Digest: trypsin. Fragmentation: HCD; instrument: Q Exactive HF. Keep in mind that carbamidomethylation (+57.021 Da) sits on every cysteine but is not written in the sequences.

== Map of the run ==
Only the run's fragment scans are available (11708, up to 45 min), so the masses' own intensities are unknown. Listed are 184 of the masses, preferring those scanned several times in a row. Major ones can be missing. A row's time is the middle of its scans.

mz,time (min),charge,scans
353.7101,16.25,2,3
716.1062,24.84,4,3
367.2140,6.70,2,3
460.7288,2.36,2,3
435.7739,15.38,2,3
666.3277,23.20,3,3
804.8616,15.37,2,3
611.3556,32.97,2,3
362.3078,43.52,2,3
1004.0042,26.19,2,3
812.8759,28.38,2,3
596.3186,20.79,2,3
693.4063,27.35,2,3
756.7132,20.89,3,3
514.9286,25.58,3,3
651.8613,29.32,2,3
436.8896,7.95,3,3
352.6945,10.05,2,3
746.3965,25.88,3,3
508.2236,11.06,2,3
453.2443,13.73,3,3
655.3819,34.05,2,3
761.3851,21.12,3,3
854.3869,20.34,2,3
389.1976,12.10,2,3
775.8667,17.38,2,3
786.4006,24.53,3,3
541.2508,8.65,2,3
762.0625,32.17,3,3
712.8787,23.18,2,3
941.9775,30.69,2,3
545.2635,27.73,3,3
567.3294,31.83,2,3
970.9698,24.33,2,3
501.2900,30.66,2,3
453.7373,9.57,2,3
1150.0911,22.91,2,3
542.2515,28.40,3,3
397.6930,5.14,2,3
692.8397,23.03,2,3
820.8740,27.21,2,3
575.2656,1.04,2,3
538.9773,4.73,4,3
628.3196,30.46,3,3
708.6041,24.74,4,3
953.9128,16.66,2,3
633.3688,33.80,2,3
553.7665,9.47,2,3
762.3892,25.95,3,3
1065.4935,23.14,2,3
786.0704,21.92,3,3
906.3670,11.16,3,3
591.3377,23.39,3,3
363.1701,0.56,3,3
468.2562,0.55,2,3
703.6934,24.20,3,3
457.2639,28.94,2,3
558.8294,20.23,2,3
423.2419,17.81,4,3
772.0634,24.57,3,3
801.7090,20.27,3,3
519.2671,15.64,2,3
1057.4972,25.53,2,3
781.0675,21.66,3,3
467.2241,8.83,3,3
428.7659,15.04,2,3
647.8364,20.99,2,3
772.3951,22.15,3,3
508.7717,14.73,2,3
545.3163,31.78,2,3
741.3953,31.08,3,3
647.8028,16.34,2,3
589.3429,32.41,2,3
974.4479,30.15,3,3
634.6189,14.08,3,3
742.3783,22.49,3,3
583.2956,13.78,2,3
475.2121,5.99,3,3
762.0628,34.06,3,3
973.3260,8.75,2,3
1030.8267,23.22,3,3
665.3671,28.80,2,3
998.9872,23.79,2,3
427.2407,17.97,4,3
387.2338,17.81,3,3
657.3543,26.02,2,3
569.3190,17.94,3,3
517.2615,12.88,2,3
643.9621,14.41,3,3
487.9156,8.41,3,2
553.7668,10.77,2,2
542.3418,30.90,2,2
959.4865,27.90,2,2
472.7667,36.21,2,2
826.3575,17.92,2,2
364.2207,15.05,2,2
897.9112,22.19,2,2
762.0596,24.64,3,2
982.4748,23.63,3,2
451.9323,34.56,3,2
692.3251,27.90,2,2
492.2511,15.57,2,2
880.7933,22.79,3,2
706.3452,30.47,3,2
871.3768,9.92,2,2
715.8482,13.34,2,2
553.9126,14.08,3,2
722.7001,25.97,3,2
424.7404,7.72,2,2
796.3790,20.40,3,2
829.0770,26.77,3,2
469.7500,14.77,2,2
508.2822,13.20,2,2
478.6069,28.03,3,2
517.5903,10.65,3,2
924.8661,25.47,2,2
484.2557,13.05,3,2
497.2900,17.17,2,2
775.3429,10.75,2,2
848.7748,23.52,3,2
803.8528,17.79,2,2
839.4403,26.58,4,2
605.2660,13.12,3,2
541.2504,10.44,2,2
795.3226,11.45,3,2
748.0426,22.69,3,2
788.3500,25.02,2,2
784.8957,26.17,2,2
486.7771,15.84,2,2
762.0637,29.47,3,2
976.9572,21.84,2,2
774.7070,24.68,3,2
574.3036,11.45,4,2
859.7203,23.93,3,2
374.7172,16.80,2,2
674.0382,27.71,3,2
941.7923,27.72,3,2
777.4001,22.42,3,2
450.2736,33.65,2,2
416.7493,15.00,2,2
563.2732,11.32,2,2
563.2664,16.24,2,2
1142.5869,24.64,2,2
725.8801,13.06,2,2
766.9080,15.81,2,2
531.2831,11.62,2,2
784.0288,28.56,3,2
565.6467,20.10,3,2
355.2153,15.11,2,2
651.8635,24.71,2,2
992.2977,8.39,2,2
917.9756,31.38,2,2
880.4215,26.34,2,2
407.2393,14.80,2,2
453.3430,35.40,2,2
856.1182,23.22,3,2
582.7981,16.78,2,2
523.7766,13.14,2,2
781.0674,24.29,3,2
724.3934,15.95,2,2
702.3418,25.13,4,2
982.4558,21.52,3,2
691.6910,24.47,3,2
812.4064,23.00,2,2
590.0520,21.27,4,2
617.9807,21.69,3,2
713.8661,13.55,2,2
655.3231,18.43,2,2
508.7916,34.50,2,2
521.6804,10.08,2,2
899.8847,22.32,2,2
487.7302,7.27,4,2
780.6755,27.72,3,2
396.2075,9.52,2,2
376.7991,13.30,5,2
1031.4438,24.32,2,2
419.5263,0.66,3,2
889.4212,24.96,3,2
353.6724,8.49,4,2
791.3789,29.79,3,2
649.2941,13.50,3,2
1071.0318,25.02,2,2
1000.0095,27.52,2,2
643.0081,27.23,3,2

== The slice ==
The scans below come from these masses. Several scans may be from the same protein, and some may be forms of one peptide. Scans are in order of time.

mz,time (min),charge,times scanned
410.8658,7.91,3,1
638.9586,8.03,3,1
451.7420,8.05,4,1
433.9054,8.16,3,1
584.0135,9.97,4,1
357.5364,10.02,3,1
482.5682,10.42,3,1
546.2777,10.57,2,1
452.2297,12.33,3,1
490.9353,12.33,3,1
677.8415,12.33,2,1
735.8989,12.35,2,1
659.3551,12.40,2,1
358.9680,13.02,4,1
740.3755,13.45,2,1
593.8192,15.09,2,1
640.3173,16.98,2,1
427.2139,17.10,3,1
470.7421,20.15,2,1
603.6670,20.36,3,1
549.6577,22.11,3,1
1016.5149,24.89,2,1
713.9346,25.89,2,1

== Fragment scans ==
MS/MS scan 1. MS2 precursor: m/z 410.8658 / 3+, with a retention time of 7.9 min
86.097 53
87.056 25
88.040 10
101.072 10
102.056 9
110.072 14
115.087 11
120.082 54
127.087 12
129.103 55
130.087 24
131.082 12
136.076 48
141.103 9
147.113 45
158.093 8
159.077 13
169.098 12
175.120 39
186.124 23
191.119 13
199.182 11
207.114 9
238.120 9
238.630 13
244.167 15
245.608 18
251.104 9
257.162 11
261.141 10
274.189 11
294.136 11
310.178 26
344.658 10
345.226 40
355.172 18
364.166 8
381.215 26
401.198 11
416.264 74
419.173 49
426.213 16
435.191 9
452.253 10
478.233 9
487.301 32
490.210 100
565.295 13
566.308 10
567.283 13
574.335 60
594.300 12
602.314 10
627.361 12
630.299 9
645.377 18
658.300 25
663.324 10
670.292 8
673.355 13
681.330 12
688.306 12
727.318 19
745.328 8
Ion assignments: [(147.113, "y1"), (310.178, "y2"), (381.215, "y3"), (452.253, "y4"), (567.283, "y5"), (681.330, "y6"), (478.233, "b4"), (129.103, "y1-H2O"), (130.087, "y1-NH3"), (87.056, "Imm-N"), (88.040, "Imm-D"), (136.076, "Imm-Y")]
Top hit: AKDYANDAAYK isolated at M+1
How sure: 99%

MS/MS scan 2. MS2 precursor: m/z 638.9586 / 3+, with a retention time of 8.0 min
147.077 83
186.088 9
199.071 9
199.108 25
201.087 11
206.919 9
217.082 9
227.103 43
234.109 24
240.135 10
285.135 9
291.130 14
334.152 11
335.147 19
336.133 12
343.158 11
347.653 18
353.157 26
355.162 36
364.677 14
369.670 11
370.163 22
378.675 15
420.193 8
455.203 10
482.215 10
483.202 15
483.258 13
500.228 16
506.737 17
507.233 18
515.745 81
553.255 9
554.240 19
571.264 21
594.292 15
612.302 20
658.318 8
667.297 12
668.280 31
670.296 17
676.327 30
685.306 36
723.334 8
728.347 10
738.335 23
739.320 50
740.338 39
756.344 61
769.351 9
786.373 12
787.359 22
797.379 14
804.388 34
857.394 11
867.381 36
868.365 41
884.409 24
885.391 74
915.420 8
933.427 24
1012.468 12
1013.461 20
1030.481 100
Ion assignments: [(147.077, "y1"), (234.109, "y2"), (291.130, "y3"), (676.327, "y6"), (804.388, "y7"), (933.427, "y8"), (1030.481, "y9"), (515.745, "y9 2+"), (353.157, "b3"), (500.228, "b4"), (571.264, "b5"), (685.306, "b6"), (343.158, "b6 2+"), (756.344, "b7"), (378.675, "b7 2+"), (885.391, "b8"), (217.082, "y2-NH3"), (658.318, "y6-H2O"), (786.373, "y7-H2O"), (787.359, "y7-NH3"), (915.420, "y8-H2O"), (1012.468, "y9-H2O"), (1013.461, "y9-NH3"), (506.737, "y9-H2O 2+"), (507.233, "y9-NH3 2+"), (199.071, "b2-NH3"), (335.147, "b3-H2O"), (336.133, "b3-NH3"), (482.215, "b4-H2O"), (483.202, "b4-NH3"), (553.255, "b5-H2O"), (554.240, "b5-NH3"), (667.297, "b6-H2O"), (668.280, "b6-NH3"), (334.152, "b6-H2O 2+"), (738.335, "b7-H2O"), (739.320, "b7-NH3"), (369.670, "b7-H2O 2+"), (370.163, "b7-NH3 2+"), (867.381, "b8-H2O"), (868.365, "b8-NH3"), (728.347, "a7"), (857.394, "a8"), (186.088, "int. AN"), (199.108, "int. EP-CO"), (201.087, "int. AE"), (227.103, "int. EP"), (285.135, "int. HF"), (355.162, "int. PEQ"), (483.258, "int. PEQK"), (612.302, "int. PEQKE")]
Top hit: QSHFANAEPEQKEQGSQ
How sure: 99%

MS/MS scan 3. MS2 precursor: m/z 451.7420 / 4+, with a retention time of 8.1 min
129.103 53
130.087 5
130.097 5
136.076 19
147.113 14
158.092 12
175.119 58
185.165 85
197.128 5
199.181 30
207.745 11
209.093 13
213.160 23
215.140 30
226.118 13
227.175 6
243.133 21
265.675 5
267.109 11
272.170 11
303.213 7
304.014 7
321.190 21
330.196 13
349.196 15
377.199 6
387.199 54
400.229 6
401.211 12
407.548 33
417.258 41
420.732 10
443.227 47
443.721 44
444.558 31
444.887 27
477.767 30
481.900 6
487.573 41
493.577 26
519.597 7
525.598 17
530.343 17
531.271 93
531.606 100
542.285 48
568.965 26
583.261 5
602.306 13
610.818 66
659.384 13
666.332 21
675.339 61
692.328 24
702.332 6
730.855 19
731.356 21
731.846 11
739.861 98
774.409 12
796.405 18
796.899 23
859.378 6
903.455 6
Ion assignments: [(175.119, "y1"), (349.196, "y5 2+"), (477.767, "y7 2+"), (542.285, "y8 2+"), (610.818, "y9 2+"), (407.548, "y9 3+"), (675.339, "y10 2+"), (739.861, "y11 2+"), (493.577, "y11 3+"), (796.405, "y12 2+"), (531.271, "y12 3+"), (568.965, "y13 3+"), (213.160, "b2"), (158.092, "y1-NH3"), (602.306, "y9-NH3 2+"), (666.332, "y10-H2O 2+"), (730.855, "y11-H2O 2+"), (731.356, "y11-NH3 2+"), (185.165, "a2"), (199.181, "int. LL-CO"), (215.140, "int. LE-CO"), (227.175, "int. LL"), (243.133, "int. LE"), (267.109, "int. EH"), (531.606, "y12 3+ M+1")]
Top hit: VLLEEHEKETQHRR
How sure: 99%

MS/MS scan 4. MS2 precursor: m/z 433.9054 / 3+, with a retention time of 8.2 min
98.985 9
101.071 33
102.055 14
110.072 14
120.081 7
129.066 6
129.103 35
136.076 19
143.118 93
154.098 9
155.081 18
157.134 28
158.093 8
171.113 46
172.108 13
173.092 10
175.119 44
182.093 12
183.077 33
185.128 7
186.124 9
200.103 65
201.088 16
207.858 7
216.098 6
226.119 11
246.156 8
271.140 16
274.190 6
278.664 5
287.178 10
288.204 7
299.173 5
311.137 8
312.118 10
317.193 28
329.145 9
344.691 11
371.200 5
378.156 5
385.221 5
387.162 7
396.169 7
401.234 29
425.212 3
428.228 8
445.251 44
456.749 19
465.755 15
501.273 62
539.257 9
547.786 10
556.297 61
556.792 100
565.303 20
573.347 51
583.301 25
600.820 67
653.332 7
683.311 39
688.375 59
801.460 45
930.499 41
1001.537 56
Ion assignments: [(175.119, "y1"), (246.156, "y2"), (317.193, "y3"), (445.251, "y4"), (573.347, "y5"), (287.178, "y5 2+"), (688.375, "y6"), (344.691, "y6 2+"), (801.460, "y7"), (401.234, "y7 2+"), (930.499, "y8"), (465.755, "y8 2+"), (1001.537, "y9"), (501.273, "y9 2+"), (565.303, "y10 2+"), (600.820, "y11 2+"), (171.113, "b2"), (299.173, "b3"), (158.093, "y1-NH3"), (278.664, "y5-NH3 2+"), (456.749, "y8-H2O 2+"), (556.297, "y10-H2O 2+"), (556.792, "y10-NH3 2+"), (143.118, "a2"), (172.108, "int. AQ-CO"), (173.092, "int. AE-CO"), (183.077, "int. AE-H2O"), (200.103, "int. AQ"), (201.088, "int. AE"), (271.140, "int. AQA"), (311.137, "int. QAE-H2O"), (329.145, "int. QAE"), (101.071, "Imm-Q"), (102.055, "Imm-E")]
Top hit: VAQAELDKQAAR
How sure: 99%

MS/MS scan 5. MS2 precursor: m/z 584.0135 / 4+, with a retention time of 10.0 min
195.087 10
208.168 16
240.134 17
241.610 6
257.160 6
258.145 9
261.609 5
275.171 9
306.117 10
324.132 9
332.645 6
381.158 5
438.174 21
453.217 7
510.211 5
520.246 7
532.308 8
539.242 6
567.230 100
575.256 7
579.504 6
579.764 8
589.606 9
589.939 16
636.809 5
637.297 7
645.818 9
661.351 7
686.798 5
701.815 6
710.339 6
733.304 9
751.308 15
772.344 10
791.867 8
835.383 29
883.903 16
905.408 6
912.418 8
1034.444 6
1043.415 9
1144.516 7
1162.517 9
Ion assignments: [(275.171, "y2"), (532.308, "y4"), (661.351, "y5"), (905.408, "y7"), (453.217, "y7 2+"), (1034.444, "y8"), (1162.517, "y9"), (645.818, "y10 2+"), (710.339, "y11 2+"), (791.867, "y12 2+"), (835.383, "y13 2+"), (883.903, "y14 2+"), (589.606, "y14 3+"), (912.418, "y15 2+"), (195.087, "b2"), (324.132, "b3"), (510.211, "b4"), (567.230, "b5"), (332.645, "b6 2+"), (751.308, "b7"), (1043.415, "b9"), (257.160, "y2-H2O"), (258.145, "y2-NH3"), (1144.516, "y9-H2O"), (636.809, "y10-H2O 2+"), (637.297, "y10-NH3 2+"), (701.815, "y11-NH3 2+"), (306.117, "b3-H2O"), (733.304, "b7-H2O"), (579.504, "prec-H2O 4+"), (579.764, "prec-NH3 4+"), (589.939, "y14 3+ M+1")]
Top hit: HGEWGPSYEKQEDEEEKQK
How sure: 99%

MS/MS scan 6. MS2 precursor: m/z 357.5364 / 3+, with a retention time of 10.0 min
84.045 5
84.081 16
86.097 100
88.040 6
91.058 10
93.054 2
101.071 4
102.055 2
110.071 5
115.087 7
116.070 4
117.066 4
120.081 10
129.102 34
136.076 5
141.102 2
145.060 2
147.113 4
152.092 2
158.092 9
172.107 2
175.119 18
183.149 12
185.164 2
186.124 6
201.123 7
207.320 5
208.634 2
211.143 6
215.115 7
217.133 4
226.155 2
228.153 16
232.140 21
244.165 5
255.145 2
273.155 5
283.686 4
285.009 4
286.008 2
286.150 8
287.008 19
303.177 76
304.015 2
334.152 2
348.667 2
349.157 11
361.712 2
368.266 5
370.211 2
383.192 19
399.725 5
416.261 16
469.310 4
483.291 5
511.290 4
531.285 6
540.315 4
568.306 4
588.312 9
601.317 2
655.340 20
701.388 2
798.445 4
Ion assignments: [(175.119, "y1"), (232.140, "y2"), (303.177, "y3"), (152.092, "y3 2+"), (416.261, "y4"), (208.634, "y4 2+"), (531.285, "y5"), (588.312, "y6"), (701.388, "y7"), (798.445, "y8"), (399.725, "y8 2+"), (145.060, "b2"), (273.155, "b3"), (370.211, "b4"), (483.291, "b5"), (540.315, "b6"), (655.340, "b7"), (158.092, "y1-NH3"), (215.115, "y2-NH3"), (286.150, "y3-NH3"), (255.145, "b3-H2O"), (117.066, "a2"), (183.149, "int. PI-CO"), (186.124, "int. GK"), (211.143, "int. PI"), (226.155, "int. KP"), (383.192, "int. PIGD"), (84.081, "Imm-K-NH3"), (86.097, "Imm-L/I"), (88.040, "Imm-D")]
Top hit: SGKPIGDIAGR
How sure: 99%

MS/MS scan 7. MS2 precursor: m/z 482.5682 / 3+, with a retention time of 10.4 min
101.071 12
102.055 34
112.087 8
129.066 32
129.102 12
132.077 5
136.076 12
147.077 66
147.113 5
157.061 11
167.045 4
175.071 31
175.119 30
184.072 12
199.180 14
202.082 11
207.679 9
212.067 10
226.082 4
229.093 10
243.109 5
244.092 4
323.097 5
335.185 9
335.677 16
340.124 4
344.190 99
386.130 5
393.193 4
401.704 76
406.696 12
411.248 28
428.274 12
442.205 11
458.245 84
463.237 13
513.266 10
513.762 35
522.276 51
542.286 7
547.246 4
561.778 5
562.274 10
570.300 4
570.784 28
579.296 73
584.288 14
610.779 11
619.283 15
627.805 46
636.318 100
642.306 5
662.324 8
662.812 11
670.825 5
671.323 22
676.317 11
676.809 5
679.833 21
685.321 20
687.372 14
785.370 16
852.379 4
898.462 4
Ion assignments: [(175.119, "y1"), (428.274, "y3"), (687.372, "y5"), (344.190, "y5 2+"), (401.704, "y6 2+"), (458.245, "y7 2+"), (522.276, "y8 2+"), (579.296, "y9 2+"), (636.318, "y10 2+"), (679.833, "y11 2+"), (175.071, "b2"), (411.248, "y3-NH3"), (542.286, "y4-NH3"), (335.677, "y5-NH3 2+"), (785.370, "y6-NH3"), (393.193, "y6-NH3 2+"), (898.462, "y7-NH3"), (513.266, "y8-H2O 2+"), (513.762, "y8-NH3 2+"), (570.784, "y9-NH3 2+"), (627.805, "y10-NH3 2+"), (670.825, "y11-H2O 2+"), (671.323, "y11-NH3 2+"), (157.061, "b2-H2O"), (386.130, "b4-NH3"), (147.077, "a2"), (184.072, "int. SN-H2O"), (202.082, "int. SN"), (229.093, "int. NN"), (243.109, "int. NQ"), (244.092, "int. DQ"), (101.071, "Imm-Q"), (112.087, "Imm-R-NH3")]
Top hit: SSNNQLDQMPRR
How sure: 99%

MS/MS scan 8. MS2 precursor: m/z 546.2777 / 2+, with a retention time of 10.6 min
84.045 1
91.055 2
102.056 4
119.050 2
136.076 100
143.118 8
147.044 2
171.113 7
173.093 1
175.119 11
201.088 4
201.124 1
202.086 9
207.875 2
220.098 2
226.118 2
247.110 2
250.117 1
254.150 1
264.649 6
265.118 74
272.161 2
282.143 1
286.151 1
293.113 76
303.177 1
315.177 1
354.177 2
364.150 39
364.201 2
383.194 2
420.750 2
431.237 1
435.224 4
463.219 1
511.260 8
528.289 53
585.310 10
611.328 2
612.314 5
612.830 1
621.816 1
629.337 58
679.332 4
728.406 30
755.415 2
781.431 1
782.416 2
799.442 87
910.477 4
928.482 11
Ion assignments: [(175.119, "y1"), (303.177, "y2"), (431.237, "y3"), (528.289, "y4"), (264.649, "y4 2+"), (629.337, "y5"), (728.406, "y6"), (799.442, "y7"), (928.482, "y8"), (293.113, "b2"), (364.150, "b3"), (463.219, "b4"), (286.151, "y2-NH3"), (511.260, "y4-NH3"), (611.328, "y5-H2O"), (612.314, "y5-NH3"), (781.431, "y7-H2O"), (782.416, "y7-NH3"), (910.477, "y8-H2O"), (265.118, "a2"), (435.224, "a4"), (143.118, "int. AV-CO"), (171.113, "int. AV"), (173.093, "int. EA-CO"), (201.088, "int. EA"), (201.124, "int. VT"), (226.118, "int. PQ"), (254.150, "int. AVT-H2O"), (272.161, "int. AVT"), (354.177, "int. PQQ"), (84.045, "Imm-E-H2O"), (102.056, "Imm-E"), (136.076, "Imm-Y")]
Top hit: YEAVTPQQR
How sure: 99%

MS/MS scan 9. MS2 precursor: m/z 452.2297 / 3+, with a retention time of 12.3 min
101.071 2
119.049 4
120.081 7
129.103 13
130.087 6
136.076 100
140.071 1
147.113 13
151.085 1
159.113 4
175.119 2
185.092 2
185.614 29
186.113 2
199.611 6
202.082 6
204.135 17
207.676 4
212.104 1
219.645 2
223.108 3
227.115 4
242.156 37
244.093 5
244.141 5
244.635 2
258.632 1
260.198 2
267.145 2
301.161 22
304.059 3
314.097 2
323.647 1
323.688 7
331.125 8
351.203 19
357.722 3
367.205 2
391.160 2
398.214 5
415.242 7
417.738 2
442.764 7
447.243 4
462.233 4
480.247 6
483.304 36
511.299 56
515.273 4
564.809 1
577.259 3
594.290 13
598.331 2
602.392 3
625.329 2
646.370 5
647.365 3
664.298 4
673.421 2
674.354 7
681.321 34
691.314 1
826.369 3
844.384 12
Ion assignments: [(147.113, "y1"), (204.135, "y2"), (351.203, "y3"), (480.247, "y4"), (594.290, "y5"), (681.321, "y6"), (844.384, "y7"), (244.141, "b2"), (301.161, "b3"), (151.085, "b3 2+"), (398.214, "b4"), (199.611, "b4 2+"), (511.299, "b5"), (129.103, "y1-H2O"), (130.087, "y1-NH3"), (462.233, "y4-H2O"), (577.259, "y5-NH3"), (664.298, "y6-NH3"), (826.369, "y7-H2O"), (227.115, "b2-NH3"), (483.304, "a5"), (202.082, "int. SN"), (244.093, "int. NE"), (331.125, "int. SNE"), (391.160, "int. NEF"), (120.081, "Imm-F"), (136.076, "Imm-Y")]
Top hit: SRGPIYSNEFGK
How sure: 99%

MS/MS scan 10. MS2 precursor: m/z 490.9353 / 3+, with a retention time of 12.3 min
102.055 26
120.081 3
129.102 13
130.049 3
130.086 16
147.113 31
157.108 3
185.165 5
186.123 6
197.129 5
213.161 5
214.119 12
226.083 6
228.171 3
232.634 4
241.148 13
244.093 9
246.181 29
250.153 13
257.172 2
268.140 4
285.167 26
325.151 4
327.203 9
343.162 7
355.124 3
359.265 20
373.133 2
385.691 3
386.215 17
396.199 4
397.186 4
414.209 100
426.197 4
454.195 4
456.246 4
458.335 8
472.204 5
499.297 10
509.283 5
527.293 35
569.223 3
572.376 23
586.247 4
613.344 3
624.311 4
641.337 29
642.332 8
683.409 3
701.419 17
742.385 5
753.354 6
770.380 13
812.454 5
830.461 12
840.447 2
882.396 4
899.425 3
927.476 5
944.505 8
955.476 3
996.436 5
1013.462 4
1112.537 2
Ion assignments: [(147.113, "y1"), (246.181, "y2"), (359.265, "y3"), (458.335, "y4"), (572.376, "y5"), (701.419, "y6"), (830.461, "y7"), (944.505, "y8"), (285.167, "b2"), (414.209, "b3"), (527.293, "b4"), (641.337, "b5"), (770.380, "b6"), (385.691, "b6 2+"), (899.425, "b7"), (1013.462, "b8"), (1112.537, "b9"), (129.102, "y1-H2O"), (130.086, "y1-NH3"), (228.171, "y2-H2O"), (683.409, "y6-H2O"), (812.454, "y7-H2O"), (927.476, "y8-NH3"), (268.140, "b2-NH3"), (396.199, "b3-H2O"), (397.186, "b3-NH3"), (509.283, "b4-H2O"), (624.311, "b5-NH3"), (753.354, "b6-NH3"), (882.396, "b7-NH3"), (996.436, "b8-NH3"), (257.172, "a2"), (386.215, "a3"), (499.297, "a4"), (613.344, "a5"), (742.385, "a6"), (185.165, "int. VI-CO"), (186.123, "int. NV-CO"), (213.161, "int. VI"), (214.119, "int. NV"), (226.083, "int. NE-H2O"), (244.093, "int. NE"), (325.151, "int. ENV-H2O"), (327.203, "int. NVI"), (343.162, "int. ENV"), (355.124, "int. NEE-H2O"), (373.133, "int. NEE"), (456.246, "int. ENVI"), (472.204, "int. EENV"), (102.055, "Imm-E")]
Top hit: RQEINEENVIVK
How sure: 99%

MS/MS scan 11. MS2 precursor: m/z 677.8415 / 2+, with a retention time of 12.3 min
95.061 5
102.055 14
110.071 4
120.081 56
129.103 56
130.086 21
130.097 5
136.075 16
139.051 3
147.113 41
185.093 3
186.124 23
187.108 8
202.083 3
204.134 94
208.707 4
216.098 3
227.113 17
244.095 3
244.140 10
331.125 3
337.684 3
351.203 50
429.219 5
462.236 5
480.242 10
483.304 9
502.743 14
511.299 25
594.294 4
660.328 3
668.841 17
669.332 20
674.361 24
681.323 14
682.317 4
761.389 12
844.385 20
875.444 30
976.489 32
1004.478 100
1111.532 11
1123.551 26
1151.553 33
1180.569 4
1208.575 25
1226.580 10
Same neutral mass as scan 9, in a different charge state and at about the same time. The peaks in common include that scan's b5, y1, y2, y3, y4, y5, y6 and y7.
Ion assignments: [(147.113, "y1"), (204.134, "y2"), (351.203, "y3"), (480.242, "y4"), (594.294, "y5"), (681.323, "y6"), (844.385, "y7"), (1111.532, "y10"), (244.140, "b2"), (511.299, "b5"), (674.361, "b6"), (337.684, "b6 2+"), (761.389, "b7"), (875.444, "b8"), (1004.478, "b9"), (502.743, "b9 2+"), (1151.553, "b10"), (1208.575, "b11"), (129.103, "y1-H2O"), (130.086, "y1-NH3"), (186.124, "y2-H2O"), (187.108, "y2-NH3"), (462.236, "y4-H2O"), (227.113, "b2-NH3"), (429.219, "b8-H2O 2+"), (483.304, "a5"), (976.489, "a9"), (1123.551, "a10"), (1180.569, "a11"), (668.841, "prec-H2O 2+"), (669.332, "prec-NH3 2+"), (202.083, "int. SN"), (216.098, "int. NE-CO"), (244.095, "int. NE"), (331.125, "int. SNE"), (102.055, "Imm-E"), (120.081, "Imm-F"), (136.075, "Imm-Y")]
Top hit: SRGPIYSNEFGK
How sure: 99%

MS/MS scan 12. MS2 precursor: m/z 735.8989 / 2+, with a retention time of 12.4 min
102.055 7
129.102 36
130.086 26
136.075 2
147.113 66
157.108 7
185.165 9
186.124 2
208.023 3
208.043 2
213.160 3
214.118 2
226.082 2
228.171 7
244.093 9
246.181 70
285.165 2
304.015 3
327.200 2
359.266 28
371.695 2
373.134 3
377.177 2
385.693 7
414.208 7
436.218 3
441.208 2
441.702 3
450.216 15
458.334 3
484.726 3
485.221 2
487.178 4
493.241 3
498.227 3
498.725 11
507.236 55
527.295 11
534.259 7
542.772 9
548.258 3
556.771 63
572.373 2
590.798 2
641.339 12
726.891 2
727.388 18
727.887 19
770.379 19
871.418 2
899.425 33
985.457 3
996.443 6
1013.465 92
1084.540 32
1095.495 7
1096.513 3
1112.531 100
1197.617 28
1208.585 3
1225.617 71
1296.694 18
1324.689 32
The same neutral mass as scan 10, at another charge and at about the same time. Recurring here: scan 10's b7, b8, b9, y1, y2, y3, y4 and y5.
Ion assignments: [(147.113, "y1"), (246.181, "y2"), (359.266, "y3"), (458.334, "y4"), (572.373, "y5"), (285.165, "b2"), (414.208, "b3"), (527.295, "b4"), (641.339, "b5"), (770.379, "b6"), (385.693, "b6 2+"), (899.425, "b7"), (450.216, "b7 2+"), (1013.465, "b8"), (507.236, "b8 2+"), (1112.531, "b9"), (556.771, "b9 2+"), (1225.617, "b10"), (1324.689, "b11"), (129.102, "y1-H2O"), (130.086, "y1-NH3"), (228.171, "y2-H2O"), (1296.694, "y11-H2O"), (377.177, "b6-NH3 2+"), (441.208, "b7-H2O 2+"), (441.702, "b7-NH3 2+"), (996.443, "b8-NH3"), (498.227, "b8-H2O 2+"), (498.725, "b8-NH3 2+"), (1095.495, "b9-NH3"), (548.258, "b9-NH3 2+"), (1208.585, "b10-NH3"), (1084.540, "a9"), (1197.617, "a10"), (726.891, "prec-H2O 2+"), (727.388, "prec-NH3 2+"), (185.165, "int. VI-CO"), (186.124, "int. NV-CO"), (213.160, "int. VI"), (214.118, "int. NV"), (226.082, "int. NE-H2O"), (244.093, "int. NE"), (327.200, "int. NVI"), (373.134, "int. NEE"), (487.178, "int. NEEN"), (102.055, "Imm-E"), (727.887, "prec-NH3 2+ M+1")]
Top hit: RQEINEENVIVK
How sure: 99%

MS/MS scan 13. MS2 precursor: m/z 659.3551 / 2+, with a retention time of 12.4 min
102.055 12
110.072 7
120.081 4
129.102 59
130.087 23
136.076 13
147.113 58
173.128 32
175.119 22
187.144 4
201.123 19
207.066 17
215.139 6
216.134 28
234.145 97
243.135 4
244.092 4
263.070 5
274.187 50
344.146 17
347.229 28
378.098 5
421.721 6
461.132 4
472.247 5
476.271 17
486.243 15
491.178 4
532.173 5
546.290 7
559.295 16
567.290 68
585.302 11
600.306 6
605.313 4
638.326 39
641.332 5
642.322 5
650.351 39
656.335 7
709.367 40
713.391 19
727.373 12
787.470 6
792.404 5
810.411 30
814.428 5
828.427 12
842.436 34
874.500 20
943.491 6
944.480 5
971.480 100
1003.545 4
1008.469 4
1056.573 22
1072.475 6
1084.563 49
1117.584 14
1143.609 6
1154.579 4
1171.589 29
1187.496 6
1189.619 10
Ion assignments: [(147.113, "y1"), (234.145, "y2"), (347.229, "y3"), (476.271, "y4"), (605.313, "y5"), (472.247, "b4"), (600.306, "b5"), (713.391, "b6"), (842.436, "b7"), (421.721, "b7 2+"), (971.480, "b8"), (486.243, "b8 2+"), (1084.563, "b9"), (1171.589, "b10"), (129.102, "y1-H2O"), (130.087, "y1-NH3"), (216.134, "y2-H2O"), (1056.573, "a9"), (650.351, "prec-H2O 2+"), (173.128, "int. LS-CO"), (201.123, "int. LS"), (215.139, "int. IE-CO"), (243.135, "int. IE"), (102.055, "Imm-E")]
Top hit: VSREQIEELSK
How sure: 99%

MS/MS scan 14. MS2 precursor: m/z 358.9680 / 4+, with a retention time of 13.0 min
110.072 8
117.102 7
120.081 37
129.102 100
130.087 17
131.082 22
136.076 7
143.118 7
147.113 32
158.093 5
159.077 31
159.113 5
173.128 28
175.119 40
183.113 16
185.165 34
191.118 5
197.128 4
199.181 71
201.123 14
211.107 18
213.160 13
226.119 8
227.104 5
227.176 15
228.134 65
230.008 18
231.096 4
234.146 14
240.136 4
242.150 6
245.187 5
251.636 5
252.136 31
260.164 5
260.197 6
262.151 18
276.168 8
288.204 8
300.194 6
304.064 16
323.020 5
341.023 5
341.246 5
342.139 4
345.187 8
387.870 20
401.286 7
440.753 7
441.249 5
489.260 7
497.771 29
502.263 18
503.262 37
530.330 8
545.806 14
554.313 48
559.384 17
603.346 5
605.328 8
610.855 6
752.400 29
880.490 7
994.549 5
Ion assignments: [(147.113, "y1"), (234.146, "y2"), (605.328, "y5"), (752.400, "y6"), (880.490, "y7"), (440.753, "y7 2+"), (497.771, "y8 2+"), (554.313, "y9 2+"), (610.855, "y10 2+"), (213.160, "b2"), (129.102, "y1-H2O"), (130.087, "y1-NH3"), (489.260, "y8-NH3 2+"), (545.806, "y9-NH3 2+"), (185.165, "a2"), (120.081, "Imm-F")]
Top hit: VLILNKFNEKSK
How sure: 99%

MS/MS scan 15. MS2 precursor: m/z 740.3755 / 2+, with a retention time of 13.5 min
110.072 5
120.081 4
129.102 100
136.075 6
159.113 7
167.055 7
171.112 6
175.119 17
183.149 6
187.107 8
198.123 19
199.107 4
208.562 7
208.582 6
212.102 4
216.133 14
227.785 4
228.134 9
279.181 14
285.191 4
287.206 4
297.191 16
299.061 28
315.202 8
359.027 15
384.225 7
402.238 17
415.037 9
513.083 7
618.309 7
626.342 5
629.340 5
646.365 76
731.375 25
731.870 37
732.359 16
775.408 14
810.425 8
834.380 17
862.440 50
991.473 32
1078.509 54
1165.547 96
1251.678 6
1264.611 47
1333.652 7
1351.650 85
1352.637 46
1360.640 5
Ion assignments: [(175.119, "y1"), (646.365, "y5"), (775.408, "y6"), (862.440, "y7"), (991.473, "y8"), (1165.547, "y10"), (1264.611, "y11"), (1351.650, "y12"), (216.133, "b2"), (315.202, "b3"), (402.238, "b4"), (618.309, "b6"), (834.380, "b8"), (1078.509, "b10"), (629.340, "y5-NH3"), (198.123, "b2-H2O"), (199.107, "b2-NH3"), (297.191, "b3-H2O"), (384.225, "b4-H2O"), (287.206, "a3"), (731.375, "prec-H2O 2+"), (159.113, "int. SV-CO"), (187.107, "int. SV"), (228.134, "int. NL"), (120.081, "Imm-F"), (731.870, "prec-H2O 2+ M+1")]
Top hit: KSVSSESEPFNLR
How sure: 99%

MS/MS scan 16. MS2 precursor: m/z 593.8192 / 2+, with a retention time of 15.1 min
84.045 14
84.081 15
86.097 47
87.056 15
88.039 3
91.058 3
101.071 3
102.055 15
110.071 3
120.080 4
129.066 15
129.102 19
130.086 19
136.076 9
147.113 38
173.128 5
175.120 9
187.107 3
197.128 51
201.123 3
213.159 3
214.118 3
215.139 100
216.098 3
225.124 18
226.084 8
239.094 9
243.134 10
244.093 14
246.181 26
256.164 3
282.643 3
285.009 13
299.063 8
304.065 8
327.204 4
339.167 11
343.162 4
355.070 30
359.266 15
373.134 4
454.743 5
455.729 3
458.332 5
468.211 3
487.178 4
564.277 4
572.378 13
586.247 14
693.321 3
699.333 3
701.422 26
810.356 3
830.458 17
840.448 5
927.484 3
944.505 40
Compared with scan 12, this peptide measures about 284.16 Da lighter. The peaks in common include that scan's y1, y2, y3, y4 and y5. Moved by the same mass: scan 12's b4 to 243.134 (b2 here).
Ion assignments: [(147.113, "y1"), (246.181, "y2"), (359.266, "y3"), (458.332, "y4"), (572.378, "y5"), (701.422, "y6"), (830.458, "y7"), (944.505, "y8"), (243.134, "b2"), (129.102, "y1-H2O"), (130.086, "y1-NH3"), (927.484, "y8-NH3"), (225.124, "b2-H2O"), (339.167, "b3-H2O"), (468.211, "b4-H2O"), (810.356, "b7-H2O"), (102.055, "a1"), (215.139, "a2"), (213.159, "int. VI"), (214.118, "int. NV"), (216.098, "int. NE-CO"), (226.084, "int. NE-H2O"), (244.093, "int. NE"), (327.204, "int. NVI"), (343.162, "int. ENV"), (373.134, "int. NEE"), (487.178, "int. NEEN"), (84.045, "Imm-E-H2O"), (84.081, "Imm-K-NH3"), (86.097, "Imm-L/I"), (87.056, "Imm-N")]
Top hit: EINEENVIVK
How sure: 99%

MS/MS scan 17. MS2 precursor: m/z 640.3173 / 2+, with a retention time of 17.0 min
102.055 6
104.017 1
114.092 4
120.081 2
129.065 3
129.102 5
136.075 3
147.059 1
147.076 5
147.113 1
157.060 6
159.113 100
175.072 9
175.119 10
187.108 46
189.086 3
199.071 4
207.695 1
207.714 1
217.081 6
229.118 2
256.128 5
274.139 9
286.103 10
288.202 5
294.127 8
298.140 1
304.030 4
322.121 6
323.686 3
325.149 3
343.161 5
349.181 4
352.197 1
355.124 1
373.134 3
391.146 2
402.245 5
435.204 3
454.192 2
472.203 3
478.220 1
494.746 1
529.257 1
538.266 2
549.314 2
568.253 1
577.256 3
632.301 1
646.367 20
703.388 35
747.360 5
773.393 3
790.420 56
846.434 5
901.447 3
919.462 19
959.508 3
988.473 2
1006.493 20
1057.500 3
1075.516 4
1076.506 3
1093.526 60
Ion assignments: [(175.119, "y1"), (288.202, "y2"), (402.245, "y3"), (549.314, "y4"), (646.367, "y5"), (703.388, "y6"), (352.197, "y6 2+"), (790.420, "y7"), (919.462, "y8"), (1006.493, "y9"), (1093.526, "y10"), (187.108, "b2"), (274.139, "b3"), (773.393, "y7-NH3"), (901.447, "y8-H2O"), (494.746, "y9-H2O 2+"), (1075.516, "y10-H2O"), (1076.506, "y10-NH3"), (538.266, "y10-H2O 2+"), (256.128, "b3-H2O"), (343.161, "b4-H2O"), (472.203, "b5-H2O"), (159.113, "a2"), (147.076, "int. SS-CO"), (157.060, "int. SS-H2O"), (175.072, "int. SS"), (189.086, "int. SE-CO"), (199.071, "int. SE-H2O"), (217.081, "int. SE"), (391.146, "int. SSES"), (102.055, "Imm-E"), (120.081, "Imm-F")]
Top hit: SVSSESGPFNLR
How sure: 99%

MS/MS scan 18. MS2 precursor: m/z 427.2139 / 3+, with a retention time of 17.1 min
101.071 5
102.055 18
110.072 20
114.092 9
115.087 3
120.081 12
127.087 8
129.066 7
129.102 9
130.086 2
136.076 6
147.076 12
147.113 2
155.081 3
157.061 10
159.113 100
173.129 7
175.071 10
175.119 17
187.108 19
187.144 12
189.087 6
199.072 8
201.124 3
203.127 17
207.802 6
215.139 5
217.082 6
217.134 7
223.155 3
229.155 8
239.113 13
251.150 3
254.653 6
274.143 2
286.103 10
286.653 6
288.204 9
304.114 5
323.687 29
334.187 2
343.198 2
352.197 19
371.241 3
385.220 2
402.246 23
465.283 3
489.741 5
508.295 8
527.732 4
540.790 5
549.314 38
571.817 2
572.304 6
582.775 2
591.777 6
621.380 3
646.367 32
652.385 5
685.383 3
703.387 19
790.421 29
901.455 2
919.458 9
The same neutral mass as scan 17, at another charge and at about the same time. Recurring here: scan 17's y2, y3, y4, y5, y6, y6 2+, y7 and y8.
Ion assignments: [(175.119, "y1"), (288.204, "y2"), (402.246, "y3"), (549.314, "y4"), (646.367, "y5"), (323.687, "y5 2+"), (703.387, "y6"), (352.197, "y6 2+"), (790.421, "y7"), (919.458, "y8"), (187.108, "b2"), (274.143, "b3"), (385.220, "y3-NH3"), (901.455, "y8-H2O"), (159.113, "a2"), (127.087, "int. GP-CO"), (147.076, "int. SS-CO"), (155.081, "int. GP"), (157.061, "int. SS-H2O"), (175.071, "int. SS"), (189.087, "int. SE-CO"), (199.072, "int. SE-H2O"), (217.082, "int. SE"), (286.103, "int. SSE-H2O"), (304.114, "int. SSE"), (102.055, "Imm-E"), (120.081, "Imm-F")]
Top hit: SVSSESGPFNLR
How sure: 99%

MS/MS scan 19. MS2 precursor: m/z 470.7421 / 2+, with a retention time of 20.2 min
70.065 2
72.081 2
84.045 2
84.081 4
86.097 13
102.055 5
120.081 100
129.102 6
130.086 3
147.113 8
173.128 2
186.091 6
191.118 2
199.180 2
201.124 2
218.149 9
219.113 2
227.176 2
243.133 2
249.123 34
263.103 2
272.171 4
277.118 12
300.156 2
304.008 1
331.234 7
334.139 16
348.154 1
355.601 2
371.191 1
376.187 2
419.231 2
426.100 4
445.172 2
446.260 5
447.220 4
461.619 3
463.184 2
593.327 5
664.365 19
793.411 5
Ion assignments: [(147.113, "y1"), (218.149, "y2"), (331.234, "y3"), (446.260, "y4"), (593.327, "y5"), (664.365, "y6"), (793.411, "y7"), (277.118, "b2"), (348.154, "b3"), (129.102, "y1-H2O"), (130.086, "y1-NH3"), (201.124, "y2-NH3"), (249.123, "a2"), (191.118, "int. AF-CO"), (219.113, "int. AF"), (263.103, "int. FD"), (300.156, "int. DLA"), (334.139, "int. AFD"), (376.187, "int. FDL"), (447.220, "int. AFDL"), (463.184, "int. EAFD"), (84.045, "Imm-E-H2O"), (84.081, "Imm-K-NH3"), (86.097, "Imm-L/I"), (102.055, "Imm-E"), (120.081, "Imm-F")]
Top hit: FEAFDLAK
How sure: 99%

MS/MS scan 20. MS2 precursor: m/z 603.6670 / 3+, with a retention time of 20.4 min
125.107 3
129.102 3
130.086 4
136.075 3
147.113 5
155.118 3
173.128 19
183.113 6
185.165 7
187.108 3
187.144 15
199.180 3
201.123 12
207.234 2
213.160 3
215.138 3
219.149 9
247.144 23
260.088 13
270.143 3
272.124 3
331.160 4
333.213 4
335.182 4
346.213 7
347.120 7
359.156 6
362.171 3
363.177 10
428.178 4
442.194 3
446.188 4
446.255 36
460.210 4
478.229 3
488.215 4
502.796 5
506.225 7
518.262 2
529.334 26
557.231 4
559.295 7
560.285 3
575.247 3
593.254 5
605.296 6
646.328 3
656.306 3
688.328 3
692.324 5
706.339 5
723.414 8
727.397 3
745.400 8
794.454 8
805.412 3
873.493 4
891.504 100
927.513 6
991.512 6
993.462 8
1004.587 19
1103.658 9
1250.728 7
Ion assignments: [(147.113, "y1"), (333.213, "y3"), (529.334, "y5"), (723.414, "y7"), (794.454, "y8"), (891.504, "y9"), (446.255, "y9 2+"), (1004.587, "y10"), (502.796, "y10 2+"), (1103.658, "y11"), (1250.728, "y12"), (201.123, "b2"), (706.339, "b7"), (805.412, "b8"), (129.102, "y1-H2O"), (130.086, "y1-NH3"), (873.493, "y9-H2O"), (183.113, "b2-H2O"), (270.143, "b3-H2O"), (442.194, "b5-H2O"), (688.328, "b7-H2O"), (173.128, "a2"), (185.165, "int. VI-CO"), (187.108, "int. VS"), (213.160, "int. VI"), (219.149, "int. VF-CO"), (247.144, "int. VF"), (260.088, "int. SGD"), (272.124, "int. GDV"), (346.213, "int. VFV"), (347.120, "int. SSGD"), (359.156, "int. SGDV"), (362.171, "int. DVF"), (363.177, "int. PAGH"), (559.295, "int. PAGHPV")]
Top hit: LSSGDVFVIPAGHPVSVK
How sure: 99%

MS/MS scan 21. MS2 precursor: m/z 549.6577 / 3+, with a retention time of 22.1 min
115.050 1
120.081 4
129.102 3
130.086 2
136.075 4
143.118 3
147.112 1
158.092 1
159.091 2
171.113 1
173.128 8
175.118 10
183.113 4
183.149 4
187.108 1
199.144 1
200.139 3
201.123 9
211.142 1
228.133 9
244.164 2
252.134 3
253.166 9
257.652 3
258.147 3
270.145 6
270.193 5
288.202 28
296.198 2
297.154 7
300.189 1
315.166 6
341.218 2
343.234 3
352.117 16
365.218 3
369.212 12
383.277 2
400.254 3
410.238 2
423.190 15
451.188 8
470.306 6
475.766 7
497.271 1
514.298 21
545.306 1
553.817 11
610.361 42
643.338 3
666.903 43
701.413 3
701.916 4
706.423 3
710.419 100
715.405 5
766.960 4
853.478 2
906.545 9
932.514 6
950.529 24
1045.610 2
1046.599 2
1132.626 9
Ion assignments: [(175.118, "y1"), (288.202, "y2"), (514.298, "y4"), (257.652, "y4 2+"), (643.338, "y5"), (853.478, "y7"), (950.529, "y8"), (475.766, "y8 2+"), (553.817, "y9 2+"), (610.361, "y10 2+"), (666.903, "y11 2+"), (710.419, "y12 2+"), (766.960, "y13 2+"), (115.050, "b2"), (228.133, "b3"), (315.166, "b4"), (158.092, "y1-NH3"), (270.193, "y2-H2O"), (497.271, "y4-NH3"), (932.514, "y8-H2O"), (545.306, "y9-NH3 2+"), (701.413, "y12-H2O 2+"), (297.154, "b4-H2O"), (410.238, "b5-H2O"), (200.139, "a3"), (143.118, "int. GL-CO"), (171.113, "int. GL"), (173.128, "int. LS-CO"), (183.113, "int. LS-H2O"), (183.149, "int. PL-CO"), (201.123, "int. LS"), (211.142, "int. PL"), (383.277, "int. LIR"), (470.306, "int. SLIR"), (701.916, "y12-H2O 2+ M+1")]
Top hit: GGLSLIRPPLEPEIR
How sure: 99%

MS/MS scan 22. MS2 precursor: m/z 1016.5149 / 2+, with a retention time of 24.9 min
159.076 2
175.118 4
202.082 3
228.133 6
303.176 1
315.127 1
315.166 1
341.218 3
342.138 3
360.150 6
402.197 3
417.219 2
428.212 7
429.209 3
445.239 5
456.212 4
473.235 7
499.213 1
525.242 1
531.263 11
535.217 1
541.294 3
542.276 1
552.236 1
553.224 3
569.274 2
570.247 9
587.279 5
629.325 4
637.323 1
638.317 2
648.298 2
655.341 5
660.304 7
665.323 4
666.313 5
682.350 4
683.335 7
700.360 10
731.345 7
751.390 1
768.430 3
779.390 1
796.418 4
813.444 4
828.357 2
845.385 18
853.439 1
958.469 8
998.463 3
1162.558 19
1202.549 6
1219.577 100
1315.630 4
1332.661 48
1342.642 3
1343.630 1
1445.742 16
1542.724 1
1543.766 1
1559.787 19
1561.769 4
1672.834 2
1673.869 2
Ion assignments: [(175.118, "y1"), (303.176, "y2"), (417.219, "y3"), (531.263, "y4"), (660.304, "y5"), (731.345, "y6"), (845.385, "y7"), (958.469, "y8"), (1162.558, "y10"), (1219.577, "y11"), (1332.661, "y12"), (1445.742, "y13"), (1559.787, "y14"), (159.076, "b2"), (360.150, "b4"), (473.235, "b5"), (587.279, "b6"), (700.360, "b7"), (813.444, "b8"), (828.357, "y7-NH3"), (998.463, "y9-NH3"), (1202.549, "y11-NH3"), (1315.630, "y12-NH3"), (342.138, "b4-H2O"), (456.212, "b5-NH3"), (570.247, "b6-NH3"), (682.350, "b7-H2O"), (683.335, "b7-NH3"), (796.418, "b8-NH3"), (853.439, "b9-NH3"), (445.239, "a5"), (202.082, "int. SN"), (228.133, "int. NL"), (315.127, "int. NAE"), (315.166, "int. SNL"), (341.218, "int. LNL"), (402.197, "int. SSNL"), (428.212, "int. INAE"), (429.209, "int. SNLN")]
Top hit: ASSNLNLLGFGINAENNQR
How sure: 99%

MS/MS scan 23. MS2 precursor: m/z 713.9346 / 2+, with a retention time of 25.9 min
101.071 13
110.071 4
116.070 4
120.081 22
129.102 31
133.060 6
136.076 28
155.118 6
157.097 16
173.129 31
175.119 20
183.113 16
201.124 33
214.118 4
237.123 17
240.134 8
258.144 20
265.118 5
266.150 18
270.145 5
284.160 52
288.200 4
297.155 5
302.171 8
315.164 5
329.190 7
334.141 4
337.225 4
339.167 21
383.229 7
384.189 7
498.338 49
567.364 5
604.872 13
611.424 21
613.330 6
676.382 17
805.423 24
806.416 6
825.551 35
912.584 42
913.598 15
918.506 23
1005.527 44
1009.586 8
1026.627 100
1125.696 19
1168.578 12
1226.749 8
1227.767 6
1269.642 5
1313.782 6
Ion assignments: [(175.119, "y1"), (288.200, "y2"), (498.338, "y4"), (611.424, "y5"), (825.551, "y7"), (912.584, "y8"), (1026.627, "y9"), (1125.696, "y10"), (1226.749, "y11"), (1313.782, "y12"), (201.124, "b2"), (302.171, "b3"), (604.872, "y11-H2O 2+"), (183.113, "b2-H2O"), (284.160, "b3-H2O"), (383.229, "b4-H2O"), (173.129, "a2"), (214.118, "int. VN"), (297.155, "int. TVN-H2O"), (315.164, "int. TVN")]
Top hit: ISTVNSLTLPILR
How sure: 99%
Probable co-eluting peptide: GVTYSLESFLGPR/2 at m/z 713.37, with b2 157.097, b3 258.144, y3 329.190, y7 805.423, y8 918.506, y11 1269.642

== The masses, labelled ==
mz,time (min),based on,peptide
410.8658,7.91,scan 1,AKDYANDAAYK isolated at M+1
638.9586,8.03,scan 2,QSHFANAEPEQKEQGSQ
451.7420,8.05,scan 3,VLLEEHEKETQHRR
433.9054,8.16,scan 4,VAQAELDKQAAR
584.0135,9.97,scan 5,HGEWGPSYEKQEDEEEKQK
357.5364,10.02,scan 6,SGKPIGDIAGR
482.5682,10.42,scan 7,SSNNQLDQMPRR
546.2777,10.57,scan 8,YEAVTPQQR
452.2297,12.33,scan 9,SRGPIYSNEFGK
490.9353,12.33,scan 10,RQEINEENVIVK
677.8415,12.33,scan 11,SRGPIYSNEFGK
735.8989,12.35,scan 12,RQEINEENVIVK
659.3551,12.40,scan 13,VSREQIEELSK
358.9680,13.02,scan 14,VLILNKFNEKSK
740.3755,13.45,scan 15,KSVSSESEPFNLR
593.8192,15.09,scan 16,EINEENVIVK
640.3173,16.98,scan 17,SVSSESGPFNLR
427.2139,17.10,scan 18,SVSSESGPFNLR
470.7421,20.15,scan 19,FEAFDLAK
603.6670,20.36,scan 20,LSSGDVFVIPAGHPVSVK
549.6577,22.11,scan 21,GGLSLIRPPLEPEIR
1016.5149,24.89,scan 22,ASSNLNLLGFGINAENNQR
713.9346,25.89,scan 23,ISTVNSLTLPILR